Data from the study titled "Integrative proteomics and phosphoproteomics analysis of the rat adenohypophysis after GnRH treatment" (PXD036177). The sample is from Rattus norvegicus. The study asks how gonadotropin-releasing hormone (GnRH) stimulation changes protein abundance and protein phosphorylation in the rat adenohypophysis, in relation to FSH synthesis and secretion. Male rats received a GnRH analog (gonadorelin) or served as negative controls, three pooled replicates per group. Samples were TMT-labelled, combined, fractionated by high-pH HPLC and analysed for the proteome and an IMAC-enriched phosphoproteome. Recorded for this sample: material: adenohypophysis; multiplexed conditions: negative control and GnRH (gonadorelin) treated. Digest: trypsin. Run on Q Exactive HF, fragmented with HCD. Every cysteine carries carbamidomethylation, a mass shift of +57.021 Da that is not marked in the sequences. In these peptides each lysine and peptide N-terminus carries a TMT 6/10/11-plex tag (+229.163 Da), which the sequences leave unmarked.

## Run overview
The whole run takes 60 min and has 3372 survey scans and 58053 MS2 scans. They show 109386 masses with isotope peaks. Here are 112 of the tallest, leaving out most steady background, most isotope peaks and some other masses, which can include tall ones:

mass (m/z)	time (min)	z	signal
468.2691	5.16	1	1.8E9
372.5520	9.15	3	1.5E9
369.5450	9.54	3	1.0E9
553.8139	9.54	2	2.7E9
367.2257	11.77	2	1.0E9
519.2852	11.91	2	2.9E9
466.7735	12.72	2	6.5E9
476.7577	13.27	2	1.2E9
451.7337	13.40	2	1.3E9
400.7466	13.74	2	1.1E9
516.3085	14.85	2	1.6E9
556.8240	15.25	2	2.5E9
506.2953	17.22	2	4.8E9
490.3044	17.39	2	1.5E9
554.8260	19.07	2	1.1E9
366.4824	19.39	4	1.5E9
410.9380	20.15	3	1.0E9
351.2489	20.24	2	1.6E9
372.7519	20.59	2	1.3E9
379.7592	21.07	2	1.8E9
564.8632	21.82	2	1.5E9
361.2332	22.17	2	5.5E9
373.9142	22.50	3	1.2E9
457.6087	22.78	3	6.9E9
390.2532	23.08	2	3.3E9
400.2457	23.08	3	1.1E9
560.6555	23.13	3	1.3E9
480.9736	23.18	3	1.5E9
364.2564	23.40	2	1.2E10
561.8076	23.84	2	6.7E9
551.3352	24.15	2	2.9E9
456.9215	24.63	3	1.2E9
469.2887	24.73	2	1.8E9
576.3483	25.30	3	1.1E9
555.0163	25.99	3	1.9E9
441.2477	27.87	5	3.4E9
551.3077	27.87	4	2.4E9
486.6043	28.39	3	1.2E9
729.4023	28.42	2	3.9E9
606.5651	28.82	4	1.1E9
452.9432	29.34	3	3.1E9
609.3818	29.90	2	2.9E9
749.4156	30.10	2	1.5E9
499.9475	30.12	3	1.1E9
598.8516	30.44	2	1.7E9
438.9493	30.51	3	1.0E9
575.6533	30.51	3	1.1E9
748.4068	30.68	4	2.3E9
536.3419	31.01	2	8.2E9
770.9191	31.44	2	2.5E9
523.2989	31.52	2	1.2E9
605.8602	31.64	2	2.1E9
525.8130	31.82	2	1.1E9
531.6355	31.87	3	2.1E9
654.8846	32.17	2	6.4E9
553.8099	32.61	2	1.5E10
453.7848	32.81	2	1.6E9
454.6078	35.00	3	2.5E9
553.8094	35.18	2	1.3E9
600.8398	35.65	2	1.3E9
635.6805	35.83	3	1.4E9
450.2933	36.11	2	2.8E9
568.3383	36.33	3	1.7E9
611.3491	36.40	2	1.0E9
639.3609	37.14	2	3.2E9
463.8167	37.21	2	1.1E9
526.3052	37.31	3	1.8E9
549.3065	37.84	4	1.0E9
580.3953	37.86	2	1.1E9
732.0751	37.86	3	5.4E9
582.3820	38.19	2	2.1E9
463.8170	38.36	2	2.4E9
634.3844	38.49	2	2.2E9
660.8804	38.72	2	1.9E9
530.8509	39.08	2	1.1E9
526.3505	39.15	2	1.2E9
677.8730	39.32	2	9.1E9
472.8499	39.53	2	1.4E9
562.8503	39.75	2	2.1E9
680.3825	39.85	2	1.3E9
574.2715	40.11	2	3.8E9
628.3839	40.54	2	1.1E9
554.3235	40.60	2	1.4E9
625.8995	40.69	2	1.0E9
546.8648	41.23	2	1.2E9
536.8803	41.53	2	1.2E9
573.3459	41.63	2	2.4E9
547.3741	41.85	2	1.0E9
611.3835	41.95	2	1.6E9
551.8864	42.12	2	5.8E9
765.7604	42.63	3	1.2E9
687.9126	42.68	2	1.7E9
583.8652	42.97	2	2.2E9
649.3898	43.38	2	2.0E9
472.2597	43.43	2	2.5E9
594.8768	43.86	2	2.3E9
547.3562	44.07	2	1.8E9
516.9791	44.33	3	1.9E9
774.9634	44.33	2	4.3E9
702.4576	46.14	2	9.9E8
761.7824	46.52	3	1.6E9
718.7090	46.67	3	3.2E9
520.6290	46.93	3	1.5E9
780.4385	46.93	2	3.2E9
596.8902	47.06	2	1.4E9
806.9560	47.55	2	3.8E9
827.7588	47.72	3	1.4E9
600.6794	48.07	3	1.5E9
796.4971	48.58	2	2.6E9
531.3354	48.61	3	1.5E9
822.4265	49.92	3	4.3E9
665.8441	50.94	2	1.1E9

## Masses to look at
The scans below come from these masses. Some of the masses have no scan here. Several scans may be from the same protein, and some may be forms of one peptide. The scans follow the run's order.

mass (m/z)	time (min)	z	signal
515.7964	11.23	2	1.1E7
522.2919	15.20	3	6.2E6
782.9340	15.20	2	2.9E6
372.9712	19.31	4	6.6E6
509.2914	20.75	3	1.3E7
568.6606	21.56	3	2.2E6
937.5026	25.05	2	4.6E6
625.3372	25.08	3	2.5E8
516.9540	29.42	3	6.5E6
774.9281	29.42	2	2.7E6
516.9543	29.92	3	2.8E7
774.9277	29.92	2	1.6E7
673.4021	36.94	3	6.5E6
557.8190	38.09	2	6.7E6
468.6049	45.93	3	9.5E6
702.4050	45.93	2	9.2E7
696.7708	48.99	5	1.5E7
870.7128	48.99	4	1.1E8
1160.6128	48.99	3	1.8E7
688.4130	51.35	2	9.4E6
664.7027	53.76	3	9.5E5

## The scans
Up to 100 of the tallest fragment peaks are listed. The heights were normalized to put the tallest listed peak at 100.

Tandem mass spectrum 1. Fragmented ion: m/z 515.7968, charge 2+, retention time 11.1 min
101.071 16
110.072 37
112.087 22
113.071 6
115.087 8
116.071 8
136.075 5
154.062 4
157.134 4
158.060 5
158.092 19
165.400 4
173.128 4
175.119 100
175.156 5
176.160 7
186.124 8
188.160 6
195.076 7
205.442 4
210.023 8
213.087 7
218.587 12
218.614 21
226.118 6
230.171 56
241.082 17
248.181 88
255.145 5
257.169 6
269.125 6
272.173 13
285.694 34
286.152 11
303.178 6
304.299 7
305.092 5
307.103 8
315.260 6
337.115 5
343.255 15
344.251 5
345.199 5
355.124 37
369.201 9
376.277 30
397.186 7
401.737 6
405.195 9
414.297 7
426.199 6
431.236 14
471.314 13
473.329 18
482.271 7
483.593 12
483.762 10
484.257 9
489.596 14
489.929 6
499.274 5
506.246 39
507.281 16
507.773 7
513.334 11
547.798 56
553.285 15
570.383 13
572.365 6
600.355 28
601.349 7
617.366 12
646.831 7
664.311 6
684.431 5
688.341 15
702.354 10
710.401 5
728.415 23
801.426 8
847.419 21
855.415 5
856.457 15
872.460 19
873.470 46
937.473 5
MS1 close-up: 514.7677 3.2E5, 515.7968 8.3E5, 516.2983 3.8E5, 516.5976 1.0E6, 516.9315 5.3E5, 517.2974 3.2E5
Peptide candidates: unassigned

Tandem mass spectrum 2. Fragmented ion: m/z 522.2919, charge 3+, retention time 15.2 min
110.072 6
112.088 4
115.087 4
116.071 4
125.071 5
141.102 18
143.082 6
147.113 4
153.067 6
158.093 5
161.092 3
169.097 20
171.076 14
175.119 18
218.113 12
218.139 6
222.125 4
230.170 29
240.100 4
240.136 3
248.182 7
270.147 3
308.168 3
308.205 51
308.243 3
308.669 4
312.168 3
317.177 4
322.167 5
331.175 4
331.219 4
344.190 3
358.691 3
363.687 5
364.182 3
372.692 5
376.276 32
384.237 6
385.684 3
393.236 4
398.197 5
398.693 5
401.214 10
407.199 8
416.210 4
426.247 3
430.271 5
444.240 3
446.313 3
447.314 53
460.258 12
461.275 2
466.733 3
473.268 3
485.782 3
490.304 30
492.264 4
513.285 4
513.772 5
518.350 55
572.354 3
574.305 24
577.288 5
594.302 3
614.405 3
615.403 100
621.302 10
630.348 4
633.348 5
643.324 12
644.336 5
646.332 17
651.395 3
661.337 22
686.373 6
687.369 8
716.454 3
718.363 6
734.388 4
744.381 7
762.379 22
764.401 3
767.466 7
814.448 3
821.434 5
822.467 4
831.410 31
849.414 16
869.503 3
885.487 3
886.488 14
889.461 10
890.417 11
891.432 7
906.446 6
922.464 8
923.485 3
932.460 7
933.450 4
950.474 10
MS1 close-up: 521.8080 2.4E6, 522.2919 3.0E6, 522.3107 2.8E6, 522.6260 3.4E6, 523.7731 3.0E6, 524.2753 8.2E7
Peptide candidates:
1. TENSTSTPAAK - confident
Source protein: Histone H1.0 (H1-0, P43278)
Ion assignments: internal AA-CO at 115.087, internal PA-CO at 141.102, internal AA at 143.082, internal PA at 169.097, cleaved tag at 230.170, internal PAA at 240.136, internal TPA at 270.147, y4(2+) at 308.205, b1 at 331.219, y1 at 376.276, y6-H2O(2+) at 393.236, y2 at 447.314, b2 at 460.258, y3 at 518.350, b3 at 574.305, y4 at 615.403, b4-H2O at 643.324, b4 at 661.337, y5 at 716.454, a5 at 734.388, b5-H2O at 744.381, b5 at 762.379, b6-H2O at 831.410, b6 at 849.414, a7 at 922.464, b7-H2O at 932.460, b7 at 950.474

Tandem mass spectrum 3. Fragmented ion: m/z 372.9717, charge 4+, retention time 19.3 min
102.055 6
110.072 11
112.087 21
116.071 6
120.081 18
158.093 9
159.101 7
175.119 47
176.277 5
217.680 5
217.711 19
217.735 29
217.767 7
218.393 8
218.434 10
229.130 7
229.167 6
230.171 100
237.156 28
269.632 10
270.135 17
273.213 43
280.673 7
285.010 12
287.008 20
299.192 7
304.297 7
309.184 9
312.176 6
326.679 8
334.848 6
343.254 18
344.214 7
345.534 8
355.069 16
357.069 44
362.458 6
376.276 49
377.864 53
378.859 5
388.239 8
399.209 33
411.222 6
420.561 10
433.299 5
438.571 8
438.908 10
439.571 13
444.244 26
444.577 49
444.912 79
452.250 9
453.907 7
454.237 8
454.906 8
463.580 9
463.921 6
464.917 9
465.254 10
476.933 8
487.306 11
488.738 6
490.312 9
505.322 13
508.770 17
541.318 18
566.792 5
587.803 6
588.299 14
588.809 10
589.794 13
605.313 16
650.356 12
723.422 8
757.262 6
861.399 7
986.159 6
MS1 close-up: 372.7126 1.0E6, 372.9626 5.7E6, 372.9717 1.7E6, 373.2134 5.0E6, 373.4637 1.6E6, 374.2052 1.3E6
Peptide candidates: unidentified

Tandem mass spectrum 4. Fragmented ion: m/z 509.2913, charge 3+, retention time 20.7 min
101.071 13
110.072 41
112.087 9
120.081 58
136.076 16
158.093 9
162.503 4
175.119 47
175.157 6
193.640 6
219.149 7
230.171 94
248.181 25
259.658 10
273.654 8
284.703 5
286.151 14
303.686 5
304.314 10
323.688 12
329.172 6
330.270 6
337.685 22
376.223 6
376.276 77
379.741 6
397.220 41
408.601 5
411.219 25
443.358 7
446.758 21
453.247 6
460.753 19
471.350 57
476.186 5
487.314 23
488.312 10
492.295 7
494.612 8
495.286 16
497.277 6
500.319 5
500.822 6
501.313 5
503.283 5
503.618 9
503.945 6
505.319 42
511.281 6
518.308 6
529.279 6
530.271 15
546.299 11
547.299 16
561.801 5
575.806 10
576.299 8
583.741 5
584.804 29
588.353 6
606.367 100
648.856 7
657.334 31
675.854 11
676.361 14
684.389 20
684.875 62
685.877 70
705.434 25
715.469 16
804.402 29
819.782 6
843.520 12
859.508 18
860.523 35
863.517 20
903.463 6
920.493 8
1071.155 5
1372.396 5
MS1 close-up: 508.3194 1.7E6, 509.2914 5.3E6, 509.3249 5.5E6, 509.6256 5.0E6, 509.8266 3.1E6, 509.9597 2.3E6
Peptide candidates:
1. RCQFVTEK - confident
Source protein: Fructose-bisphosphate aldolase C (Aldoc, P09117)
Ion assignments: imm(Q) at 101.071, imm(R-NH3) at 112.087, imm(F) at 120.081, b1(2+) at 193.640, cleaved tag at 230.171, b2(2+) at 273.654, y3(2+) at 303.686, b3-NH3(2+) at 329.172, b3(2+) at 337.685, y1 at 376.276, b4(2+) at 411.219, b5(2+) at 460.753, y2-H2O at 487.314, precursor-H2O(3+) at 503.283, precursor-NH3(3+) at 503.618, y2 at 505.319, b6(2+) at 511.281, a2 at 518.308, b2-NH3 at 529.279, b2 at 546.299, y7-H2O(2+) at 561.801, b7(2+) at 575.806, y3-H2O at 588.353, y3 at 606.367, b3-NH3 at 657.334, y4 at 705.434, b4-NH3 at 804.402, b5-NH3 at 903.463, b5 at 920.493

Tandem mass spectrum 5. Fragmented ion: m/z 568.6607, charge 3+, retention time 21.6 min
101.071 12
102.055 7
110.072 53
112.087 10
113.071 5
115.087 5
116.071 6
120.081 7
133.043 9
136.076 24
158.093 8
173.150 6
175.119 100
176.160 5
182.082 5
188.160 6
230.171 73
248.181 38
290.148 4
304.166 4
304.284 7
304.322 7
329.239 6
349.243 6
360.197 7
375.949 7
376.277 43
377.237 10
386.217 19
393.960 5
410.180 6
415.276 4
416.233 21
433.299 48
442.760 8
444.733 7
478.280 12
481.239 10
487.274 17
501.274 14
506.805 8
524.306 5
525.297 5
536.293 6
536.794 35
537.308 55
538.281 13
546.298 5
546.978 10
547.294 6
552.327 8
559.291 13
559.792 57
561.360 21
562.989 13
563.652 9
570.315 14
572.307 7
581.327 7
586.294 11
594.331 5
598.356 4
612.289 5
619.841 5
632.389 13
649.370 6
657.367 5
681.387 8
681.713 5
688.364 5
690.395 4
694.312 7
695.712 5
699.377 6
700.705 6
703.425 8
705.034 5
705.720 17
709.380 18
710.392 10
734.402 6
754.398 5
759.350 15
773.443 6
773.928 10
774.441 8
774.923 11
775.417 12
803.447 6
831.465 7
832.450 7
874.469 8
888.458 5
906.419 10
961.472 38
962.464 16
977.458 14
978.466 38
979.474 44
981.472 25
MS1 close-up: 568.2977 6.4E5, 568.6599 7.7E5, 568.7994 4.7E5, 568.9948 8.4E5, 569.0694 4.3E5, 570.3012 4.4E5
Peptide candidates:
1. RAEMNGLAAQGK - confident
Source protein: Fructose-bisphosphate aldolase C (Aldoc, P09117)
Ion assignments: imm(Q) at 101.071, imm(E) at 102.055, imm(R-NH3) at 112.087, cleaved tag at 230.171, y1 at 376.277, y2 at 433.299, b6(2+) at 444.733, b7(2+) at 501.274, b8(2+) at 536.794, y3 at 561.360, precursor-NH3(3+) at 562.989, b9(2+) at 572.307, y4 at 632.389, b4-H2O at 699.377, y5 at 703.425, b6 at 888.458

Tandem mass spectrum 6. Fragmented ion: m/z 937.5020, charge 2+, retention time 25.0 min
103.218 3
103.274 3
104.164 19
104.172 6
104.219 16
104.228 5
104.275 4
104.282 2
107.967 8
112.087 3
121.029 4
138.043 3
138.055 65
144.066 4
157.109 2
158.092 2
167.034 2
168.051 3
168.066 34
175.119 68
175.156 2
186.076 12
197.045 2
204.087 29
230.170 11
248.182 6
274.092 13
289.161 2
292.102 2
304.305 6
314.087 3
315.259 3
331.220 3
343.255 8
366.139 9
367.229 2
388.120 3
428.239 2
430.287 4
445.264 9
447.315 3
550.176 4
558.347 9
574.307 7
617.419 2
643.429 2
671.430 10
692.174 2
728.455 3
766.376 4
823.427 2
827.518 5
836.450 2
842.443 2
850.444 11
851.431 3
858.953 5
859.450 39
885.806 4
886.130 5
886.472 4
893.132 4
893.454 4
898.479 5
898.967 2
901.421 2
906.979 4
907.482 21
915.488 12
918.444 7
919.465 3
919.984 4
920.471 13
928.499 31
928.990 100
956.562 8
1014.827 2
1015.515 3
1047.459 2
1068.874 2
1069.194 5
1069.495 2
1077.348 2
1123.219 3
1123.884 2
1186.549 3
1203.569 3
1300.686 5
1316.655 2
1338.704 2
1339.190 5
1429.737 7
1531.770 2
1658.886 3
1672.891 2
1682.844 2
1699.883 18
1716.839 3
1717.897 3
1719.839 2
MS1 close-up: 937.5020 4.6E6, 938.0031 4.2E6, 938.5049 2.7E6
Peptide candidates:
1. LSQIGVENTEENRR - confident
Source protein: Fructose-bisphosphate aldolase C (Aldoc, P09117)
Ion assignments: imm(R-NH3) at 112.087, y1-H2O at 157.109, y1-NH3 at 158.092, y1 at 175.119, cleaved tag at 230.170, a1 at 315.259, y2 at 331.220, b1 at 343.255, y3-NH3 at 428.239, b2 at 430.287, y3 at 445.264, b3 at 558.347, y4 at 574.307, b4 at 671.430, b5 at 728.455, y13(2+) at 766.376, b6 at 827.518, b13(2+) at 850.444, y7-NH3 at 901.421, y7 at 918.444, precursor-H2O(2+) at 928.499, precursor-NH3(2+) at 928.990, b7 at 956.562, y10-NH3 at 1186.549, y10 at 1203.569, b10 at 1300.686, y11 at 1316.655, b11 at 1429.737, b13-NH3 at 1682.844, b13 at 1699.883

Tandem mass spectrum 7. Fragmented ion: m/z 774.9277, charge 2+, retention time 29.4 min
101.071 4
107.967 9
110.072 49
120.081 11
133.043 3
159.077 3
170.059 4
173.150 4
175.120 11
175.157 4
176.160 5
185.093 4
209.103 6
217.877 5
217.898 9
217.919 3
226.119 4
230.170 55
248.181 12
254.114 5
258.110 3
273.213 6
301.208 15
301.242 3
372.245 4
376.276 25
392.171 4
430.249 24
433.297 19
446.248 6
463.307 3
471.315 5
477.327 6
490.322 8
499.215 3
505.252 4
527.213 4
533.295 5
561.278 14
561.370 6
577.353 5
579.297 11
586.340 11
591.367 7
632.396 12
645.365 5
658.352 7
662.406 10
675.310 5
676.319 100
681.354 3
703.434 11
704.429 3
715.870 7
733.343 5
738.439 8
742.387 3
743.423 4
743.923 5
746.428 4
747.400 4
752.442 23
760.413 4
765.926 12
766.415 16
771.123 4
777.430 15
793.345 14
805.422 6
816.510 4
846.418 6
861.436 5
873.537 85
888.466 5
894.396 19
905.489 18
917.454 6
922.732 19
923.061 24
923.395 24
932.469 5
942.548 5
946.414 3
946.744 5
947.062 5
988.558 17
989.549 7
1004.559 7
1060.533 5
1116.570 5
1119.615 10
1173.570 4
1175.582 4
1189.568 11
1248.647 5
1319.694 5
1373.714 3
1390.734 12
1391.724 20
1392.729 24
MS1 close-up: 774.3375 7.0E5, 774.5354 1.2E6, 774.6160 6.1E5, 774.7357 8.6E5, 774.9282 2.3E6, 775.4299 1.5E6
Against scan 5, this peptide measures about 155.12 Da lighter. Recurring here: scan 5's y1, y2, y4 and y5. Shifted by that mass: that scan's b6 to 733.343 (b5 here).
Peptide candidates:
1. AEMN(+0.98)GLAAQGK - confident
Source protein: Fructose-bisphosphate aldolase C (Aldoc, P09117)
Ion assignments: imm(Q) at 101.071, cleaved tag at 230.170, a1 at 273.213, b1 at 301.208, y1 at 376.276, b2 at 430.249, y2 at 433.297, a3 at 533.295, y4 at 632.396, b4 at 676.319, y5 at 703.434, b5 at 733.343, precursor-H2O(2+) at 765.926, precursor-NH3(2+) at 766.415, y6 at 816.510, b6 at 846.418, y7 at 873.537, b7 at 917.454, y8 at 988.558, b9 at 1116.570, y9 at 1119.615, b10 at 1173.570, y10 at 1248.647

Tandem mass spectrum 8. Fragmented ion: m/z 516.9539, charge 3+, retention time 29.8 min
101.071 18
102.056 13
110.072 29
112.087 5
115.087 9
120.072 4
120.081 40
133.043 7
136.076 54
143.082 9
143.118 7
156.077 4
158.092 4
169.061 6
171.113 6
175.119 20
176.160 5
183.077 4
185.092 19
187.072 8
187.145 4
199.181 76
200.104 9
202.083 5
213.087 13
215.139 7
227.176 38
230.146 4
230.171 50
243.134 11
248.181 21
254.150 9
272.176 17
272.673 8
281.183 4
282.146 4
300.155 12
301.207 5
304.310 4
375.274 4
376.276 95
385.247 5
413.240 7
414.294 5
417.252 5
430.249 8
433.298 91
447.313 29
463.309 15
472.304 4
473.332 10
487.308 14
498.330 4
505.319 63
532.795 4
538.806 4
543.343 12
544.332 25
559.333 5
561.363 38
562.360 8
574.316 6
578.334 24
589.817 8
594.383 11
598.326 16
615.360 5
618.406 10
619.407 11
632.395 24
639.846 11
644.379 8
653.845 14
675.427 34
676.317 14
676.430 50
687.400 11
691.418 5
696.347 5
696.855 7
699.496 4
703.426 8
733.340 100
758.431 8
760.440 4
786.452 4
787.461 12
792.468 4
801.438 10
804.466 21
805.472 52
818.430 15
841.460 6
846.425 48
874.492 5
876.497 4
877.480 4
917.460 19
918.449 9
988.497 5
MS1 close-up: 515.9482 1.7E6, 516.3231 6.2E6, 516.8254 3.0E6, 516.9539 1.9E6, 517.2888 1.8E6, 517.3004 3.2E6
The same neutral mass as scan 7, at another charge and at about the same time. The peaks in common include scan 7's b4, b5, b6, b7, y1, y2, y4 and y5.
Peptide candidates:
1. AEMN(+0.98)GLAAQGK - probable
Source protein: Fructose-bisphosphate aldolase C (Aldoc, P09117)
Ion assignments: imm(Q) at 101.071, imm(E) at 102.056, cleaved tag at 230.171, y3-NH3(2+) at 272.673, y3(2+) at 281.183, b1 at 301.207, y1 at 376.276, b2 at 430.249, y2 at 433.298, y3-H2O at 543.343, y3-NH3 at 544.332, y3 at 561.363, y4-NH3 at 615.360, y4 at 632.395, b4 at 676.317, y5 at 703.426, b5 at 733.340, a6 at 818.430, b6 at 846.425, b7 at 917.460, b8 at 988.497

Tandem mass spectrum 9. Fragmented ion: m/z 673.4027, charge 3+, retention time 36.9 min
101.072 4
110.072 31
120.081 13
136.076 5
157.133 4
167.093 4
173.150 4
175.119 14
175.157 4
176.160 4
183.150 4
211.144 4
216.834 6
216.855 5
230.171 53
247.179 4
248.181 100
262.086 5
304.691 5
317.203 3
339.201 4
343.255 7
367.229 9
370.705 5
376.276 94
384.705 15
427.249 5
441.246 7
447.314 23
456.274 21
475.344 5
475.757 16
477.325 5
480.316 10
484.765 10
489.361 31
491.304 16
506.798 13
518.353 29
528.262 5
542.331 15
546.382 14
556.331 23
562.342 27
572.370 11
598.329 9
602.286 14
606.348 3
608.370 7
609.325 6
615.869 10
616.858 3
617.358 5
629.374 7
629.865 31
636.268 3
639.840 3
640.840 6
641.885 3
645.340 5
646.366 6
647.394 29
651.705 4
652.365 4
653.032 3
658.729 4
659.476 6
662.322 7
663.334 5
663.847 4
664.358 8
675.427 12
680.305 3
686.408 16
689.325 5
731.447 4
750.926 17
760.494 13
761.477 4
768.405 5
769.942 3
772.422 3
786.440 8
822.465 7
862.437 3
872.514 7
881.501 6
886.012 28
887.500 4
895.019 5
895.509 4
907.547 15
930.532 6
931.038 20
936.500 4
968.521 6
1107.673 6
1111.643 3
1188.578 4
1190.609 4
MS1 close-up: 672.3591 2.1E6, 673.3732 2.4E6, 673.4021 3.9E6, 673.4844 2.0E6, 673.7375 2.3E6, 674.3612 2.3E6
Peptide candidates: unknown
Seems to contain ions of: IHQCISINM(+15.99)LADK, charge 3, m/z 673.04; its peaks: y1 at 376.276, b2 at 480.316, y2 at 491.304, y3 at 562.342, b3 at 608.370, y4 at 675.427, b4 at 768.405, y6 at 936.500, b6 at 968.521

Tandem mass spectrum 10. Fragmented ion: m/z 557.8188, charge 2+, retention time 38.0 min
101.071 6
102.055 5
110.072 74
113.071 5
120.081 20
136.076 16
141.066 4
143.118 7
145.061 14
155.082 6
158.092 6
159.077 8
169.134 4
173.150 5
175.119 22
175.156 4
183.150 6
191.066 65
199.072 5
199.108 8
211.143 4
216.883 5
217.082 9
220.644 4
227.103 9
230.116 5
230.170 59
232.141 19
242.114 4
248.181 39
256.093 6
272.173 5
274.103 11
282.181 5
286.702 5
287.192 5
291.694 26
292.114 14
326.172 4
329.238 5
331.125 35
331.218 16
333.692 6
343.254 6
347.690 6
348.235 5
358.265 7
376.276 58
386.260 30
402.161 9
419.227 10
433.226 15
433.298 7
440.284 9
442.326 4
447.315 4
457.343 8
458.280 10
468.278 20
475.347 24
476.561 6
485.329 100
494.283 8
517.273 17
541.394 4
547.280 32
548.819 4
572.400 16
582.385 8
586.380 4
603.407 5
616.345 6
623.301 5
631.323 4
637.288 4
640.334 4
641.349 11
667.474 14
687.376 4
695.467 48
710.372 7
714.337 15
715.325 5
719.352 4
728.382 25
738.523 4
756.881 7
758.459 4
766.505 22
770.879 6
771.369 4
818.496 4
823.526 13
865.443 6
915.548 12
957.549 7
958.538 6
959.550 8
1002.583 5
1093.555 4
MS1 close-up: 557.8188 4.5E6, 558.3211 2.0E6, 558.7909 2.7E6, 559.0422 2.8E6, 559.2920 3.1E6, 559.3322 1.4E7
Peptide candidates:
1. GVVPLAGTDG - confident
Source protein: Fructose-bisphosphate aldolase C (Aldoc, P09117)
Ion assignments: y2 at 191.066, internal AGT at 230.116, cleaved tag at 230.170, y3-H2O at 274.103, internal PLA at 282.181, b1 at 287.192, y3 at 292.114, y4-H2O at 331.125, a2 at 358.265, b2 at 386.260, y5-H2O at 402.161, b3 at 485.329, precursor-H2O(2+) at 548.819, b4 at 582.385, a5 at 667.474, b5 at 695.467, b6 at 766.505, b7 at 823.526

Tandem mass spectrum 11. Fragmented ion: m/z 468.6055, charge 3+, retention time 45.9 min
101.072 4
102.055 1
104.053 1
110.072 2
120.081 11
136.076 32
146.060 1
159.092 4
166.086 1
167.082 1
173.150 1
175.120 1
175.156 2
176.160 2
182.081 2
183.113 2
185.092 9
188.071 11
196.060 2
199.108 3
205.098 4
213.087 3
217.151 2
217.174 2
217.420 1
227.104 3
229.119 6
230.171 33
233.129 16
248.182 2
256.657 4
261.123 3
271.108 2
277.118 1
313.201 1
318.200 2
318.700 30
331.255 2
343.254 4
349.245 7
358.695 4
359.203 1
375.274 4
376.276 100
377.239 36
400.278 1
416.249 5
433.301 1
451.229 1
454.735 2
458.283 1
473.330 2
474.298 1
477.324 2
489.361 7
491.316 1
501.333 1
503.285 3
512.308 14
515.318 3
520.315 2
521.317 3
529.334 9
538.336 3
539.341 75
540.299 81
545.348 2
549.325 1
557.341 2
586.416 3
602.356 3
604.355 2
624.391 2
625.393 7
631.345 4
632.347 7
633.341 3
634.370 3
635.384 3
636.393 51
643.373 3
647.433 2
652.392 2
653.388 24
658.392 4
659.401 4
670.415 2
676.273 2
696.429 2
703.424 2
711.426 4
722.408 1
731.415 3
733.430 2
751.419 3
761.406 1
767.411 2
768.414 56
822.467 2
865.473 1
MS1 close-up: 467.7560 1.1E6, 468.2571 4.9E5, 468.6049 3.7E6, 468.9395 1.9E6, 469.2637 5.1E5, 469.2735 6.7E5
Peptide candidates:
1. FYIDPYK - confident
Source protein: H/ACA ribonucleoprotein complex subunit 1 (Gar1, Q6AYA1)
Ion assignments: imm(F) at 120.081, imm(Y) at 136.076, internal DP-CO at 185.092, internal DP at 213.087, internal ID at 229.119, cleaved tag at 230.171, internal PY-CO at 233.129, internal PY at 261.123, y3(2+) at 318.700, a1 at 349.245, y1 at 376.276, b1 at 377.239, a2 at 512.308, y2 at 539.341, b2 at 540.299, a3 at 625.393, y3 at 636.393, b3 at 653.388, y4 at 751.419, b4 at 768.414, b5 at 865.473

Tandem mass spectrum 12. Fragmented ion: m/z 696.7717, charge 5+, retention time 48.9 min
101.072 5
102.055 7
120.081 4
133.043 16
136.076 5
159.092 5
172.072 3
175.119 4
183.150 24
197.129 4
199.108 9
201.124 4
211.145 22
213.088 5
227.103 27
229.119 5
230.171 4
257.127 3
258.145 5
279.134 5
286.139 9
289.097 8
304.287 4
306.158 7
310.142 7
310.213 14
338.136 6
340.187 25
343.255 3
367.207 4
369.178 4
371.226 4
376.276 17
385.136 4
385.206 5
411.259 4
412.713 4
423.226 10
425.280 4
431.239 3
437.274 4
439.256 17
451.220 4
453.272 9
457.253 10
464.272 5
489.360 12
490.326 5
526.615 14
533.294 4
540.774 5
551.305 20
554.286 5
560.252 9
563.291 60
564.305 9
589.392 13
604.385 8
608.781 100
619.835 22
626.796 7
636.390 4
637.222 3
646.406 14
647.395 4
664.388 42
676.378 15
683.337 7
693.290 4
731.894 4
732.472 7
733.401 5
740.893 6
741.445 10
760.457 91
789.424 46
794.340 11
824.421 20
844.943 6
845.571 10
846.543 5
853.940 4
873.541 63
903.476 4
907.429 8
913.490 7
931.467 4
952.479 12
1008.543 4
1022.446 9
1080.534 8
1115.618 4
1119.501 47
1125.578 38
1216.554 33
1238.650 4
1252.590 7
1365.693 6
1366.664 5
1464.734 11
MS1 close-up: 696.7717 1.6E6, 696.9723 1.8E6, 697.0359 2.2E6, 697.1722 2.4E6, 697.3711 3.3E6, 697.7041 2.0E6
Peptide candidates:
1. YASICQQN(+0.98)GIVPIVEPEILPDGDHDLK - probable
Source protein: Fructose-bisphosphate aldolase C (Aldoc, P09117) (or a close relative)
Ion assignments: imm(Q) at 101.072, imm(E) at 102.055, imm(C(cam)) at 133.043, imm(Y) at 136.076, cleaved tag at 230.171, internal N(+0.98)GI at 286.139, internal IVP at 310.213, internal PEI at 340.187, y4(2+) at 371.226, y1 at 376.276, internal PDGD at 385.136, internal N(+0.98)GIV at 385.206, internal PIVE at 439.256, internal PEIL at 453.272, y6(2+) at 457.253, b2 at 464.272, y2 at 489.360, y12(3+) at 526.615, b3-H2O at 533.294, b3 at 551.305, y8-H2O(2+) at 554.286, y8(2+) at 563.291, y3 at 604.385, y9(2+) at 619.835, a4 at 636.390, internal PDGDHD at 637.222, b4 at 664.388, y10(2+) at 676.378, y11-H2O(2+) at 731.894, y11(2+) at 740.893, y4 at 741.445, y12(2+) at 789.424, b5 at 824.421, y13-H2O(2+) at 844.943, y13(2+) at 853.940, y14(2+) at 903.476, y6 at 913.490, b6 at 952.479, y16(2+) at 1008.543, b7 at 1080.534, y8 at 1125.578, y9 at 1238.650, b9 at 1252.590, b10 at 1365.693, b11 at 1464.734

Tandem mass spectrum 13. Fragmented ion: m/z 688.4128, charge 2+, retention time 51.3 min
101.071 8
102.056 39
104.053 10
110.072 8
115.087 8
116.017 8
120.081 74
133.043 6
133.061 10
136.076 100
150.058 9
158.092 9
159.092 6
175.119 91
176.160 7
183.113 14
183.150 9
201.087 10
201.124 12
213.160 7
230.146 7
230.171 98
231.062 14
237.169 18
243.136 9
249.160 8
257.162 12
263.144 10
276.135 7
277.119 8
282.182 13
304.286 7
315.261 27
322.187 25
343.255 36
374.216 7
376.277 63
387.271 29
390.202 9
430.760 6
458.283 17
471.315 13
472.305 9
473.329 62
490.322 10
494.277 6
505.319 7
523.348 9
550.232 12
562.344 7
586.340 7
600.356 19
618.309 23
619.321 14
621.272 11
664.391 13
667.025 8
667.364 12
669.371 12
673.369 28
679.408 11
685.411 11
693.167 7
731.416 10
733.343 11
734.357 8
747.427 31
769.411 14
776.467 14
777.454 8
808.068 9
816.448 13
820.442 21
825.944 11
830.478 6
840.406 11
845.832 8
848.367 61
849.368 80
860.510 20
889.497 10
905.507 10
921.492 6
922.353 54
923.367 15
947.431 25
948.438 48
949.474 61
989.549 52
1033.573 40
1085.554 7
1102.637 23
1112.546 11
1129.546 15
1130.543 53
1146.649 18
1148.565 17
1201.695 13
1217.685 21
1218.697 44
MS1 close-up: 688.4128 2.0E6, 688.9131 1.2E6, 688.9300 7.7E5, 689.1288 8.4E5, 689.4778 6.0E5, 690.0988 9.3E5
Peptide candidates:
1. IQEFIELVR - confident
Source protein: E3 ubiquitin-protein transferase MAEA (Maea, Q5RKJ1)
Ion assignments: imm(Q) at 101.071, imm(E) at 102.056, imm(F) at 120.081, y1-NH3 at 158.092, y1 at 175.119, cleaved tag at 230.171, y2-NH3 at 257.162, a1 at 315.261, b1 at 343.255, y3 at 387.271, internal EFI at 390.202, b2 at 471.315, b3 at 600.356, precursor-H2O(2+) at 679.408, b4 at 747.427, y6 at 776.467, b5 at 860.510, y7 at 905.507, b6 at 989.549, y8 at 1033.573, b7 at 1102.637, b8 at 1201.695

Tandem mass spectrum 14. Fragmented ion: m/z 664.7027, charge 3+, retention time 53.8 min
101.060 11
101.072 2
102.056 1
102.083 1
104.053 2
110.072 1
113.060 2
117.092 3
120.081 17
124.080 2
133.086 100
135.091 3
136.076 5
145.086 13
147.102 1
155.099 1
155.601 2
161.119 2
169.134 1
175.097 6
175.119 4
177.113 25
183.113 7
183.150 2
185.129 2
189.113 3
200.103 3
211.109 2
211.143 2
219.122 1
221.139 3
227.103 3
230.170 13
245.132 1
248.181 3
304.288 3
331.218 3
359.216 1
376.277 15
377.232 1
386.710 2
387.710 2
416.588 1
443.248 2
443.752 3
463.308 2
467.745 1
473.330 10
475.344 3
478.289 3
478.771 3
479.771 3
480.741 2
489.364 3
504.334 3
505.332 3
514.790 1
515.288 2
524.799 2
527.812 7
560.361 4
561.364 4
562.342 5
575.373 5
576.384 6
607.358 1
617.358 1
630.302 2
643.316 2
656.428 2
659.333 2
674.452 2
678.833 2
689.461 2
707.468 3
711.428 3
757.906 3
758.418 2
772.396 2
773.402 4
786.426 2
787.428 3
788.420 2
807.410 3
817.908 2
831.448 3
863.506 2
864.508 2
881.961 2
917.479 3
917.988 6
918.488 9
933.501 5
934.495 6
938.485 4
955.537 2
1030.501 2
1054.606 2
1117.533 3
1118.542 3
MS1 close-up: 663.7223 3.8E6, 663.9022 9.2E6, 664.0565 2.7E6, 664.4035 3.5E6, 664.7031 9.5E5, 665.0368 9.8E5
Peptide candidates:
1. TFPFSEVPEAFLK + a sodium ion in place of a proton (+21.982 Da) (site open) - unlikely
Source protein: Reticulon 4 interacting protein 1 (Rtn4ip1, A0ABK0L383), if the peptide is right
Ion assignments: imm(E) at 102.056, imm(F) at 120.081, cleaved tag at 230.170, b1 at 331.218, y1 at 376.277, b2 at 478.289, y2 at 489.364, y7(2+) at 527.812, y4-H2O at 689.461, y4 at 707.468, y11(2+) at 757.906, y12(2+) at 831.448, b6 at 938.485, y6 at 955.537, y7 at 1054.606

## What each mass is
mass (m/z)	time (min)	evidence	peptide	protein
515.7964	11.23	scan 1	no label	-
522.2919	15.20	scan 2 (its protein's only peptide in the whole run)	TENSTSTPAAK	H1-0 (rests on one peptide)
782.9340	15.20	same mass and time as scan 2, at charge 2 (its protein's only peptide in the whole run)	TENSTSTPAAK	H1-0 (rests on one peptide)
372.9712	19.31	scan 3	no label	-
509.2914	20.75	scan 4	RCQFVTEK	Aldoc
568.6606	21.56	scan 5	RAEMNGLAAQGK	Aldoc
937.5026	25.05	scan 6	LSQIGVENTEENRR	Aldoc
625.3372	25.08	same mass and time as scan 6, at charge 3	LSQIGVENTEENRR	Aldoc
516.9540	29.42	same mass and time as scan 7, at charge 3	AEMN(+0.98)GLAAQGK	Aldoc
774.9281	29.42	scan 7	AEMN(+0.98)GLAAQGK	Aldoc
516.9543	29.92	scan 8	AEMN(+0.98)GLAAQGK	Aldoc
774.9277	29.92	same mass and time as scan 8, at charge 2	AEMN(+0.98)GLAAQGK	Aldoc
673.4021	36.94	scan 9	no label	-
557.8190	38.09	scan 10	GVVPLAGTDG	Aldoc
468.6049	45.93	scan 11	FYIDPYK	Gar1
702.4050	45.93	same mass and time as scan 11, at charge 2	FYIDPYK	Gar1
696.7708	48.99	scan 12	YASICQQN(+0.98)GIVPIVEPEILPDGDHDLK	Aldoc (or a close relative)
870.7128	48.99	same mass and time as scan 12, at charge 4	YASICQQN(+0.98)GIVPIVEPEILPDGDHDLK	Aldoc (or a close relative)
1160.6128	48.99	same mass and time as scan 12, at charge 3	YASICQQN(+0.98)GIVPIVEPEILPDGDHDLK	Aldoc (or a close relative)
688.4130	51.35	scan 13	IQEFIELVR	Maea
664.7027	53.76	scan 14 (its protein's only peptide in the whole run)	TFPFSEVPEAFLK with a sodium ion in place of a proton (+21.982 Da) (unlocalised) (only a guess)	Rtn4ip1, if the peptide is right (rests on one peptide)

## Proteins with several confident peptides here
- Scans 4, 5, 6, 7, 8, 10 and 12: 6 peptides of Fructose-bisphosphate aldolase C (Aldoc, P09117). These scans cover residues 44-57, 112-121, 174-208 and 331-342 of its 363 residues. 1 of the peptides could also come from a close relative.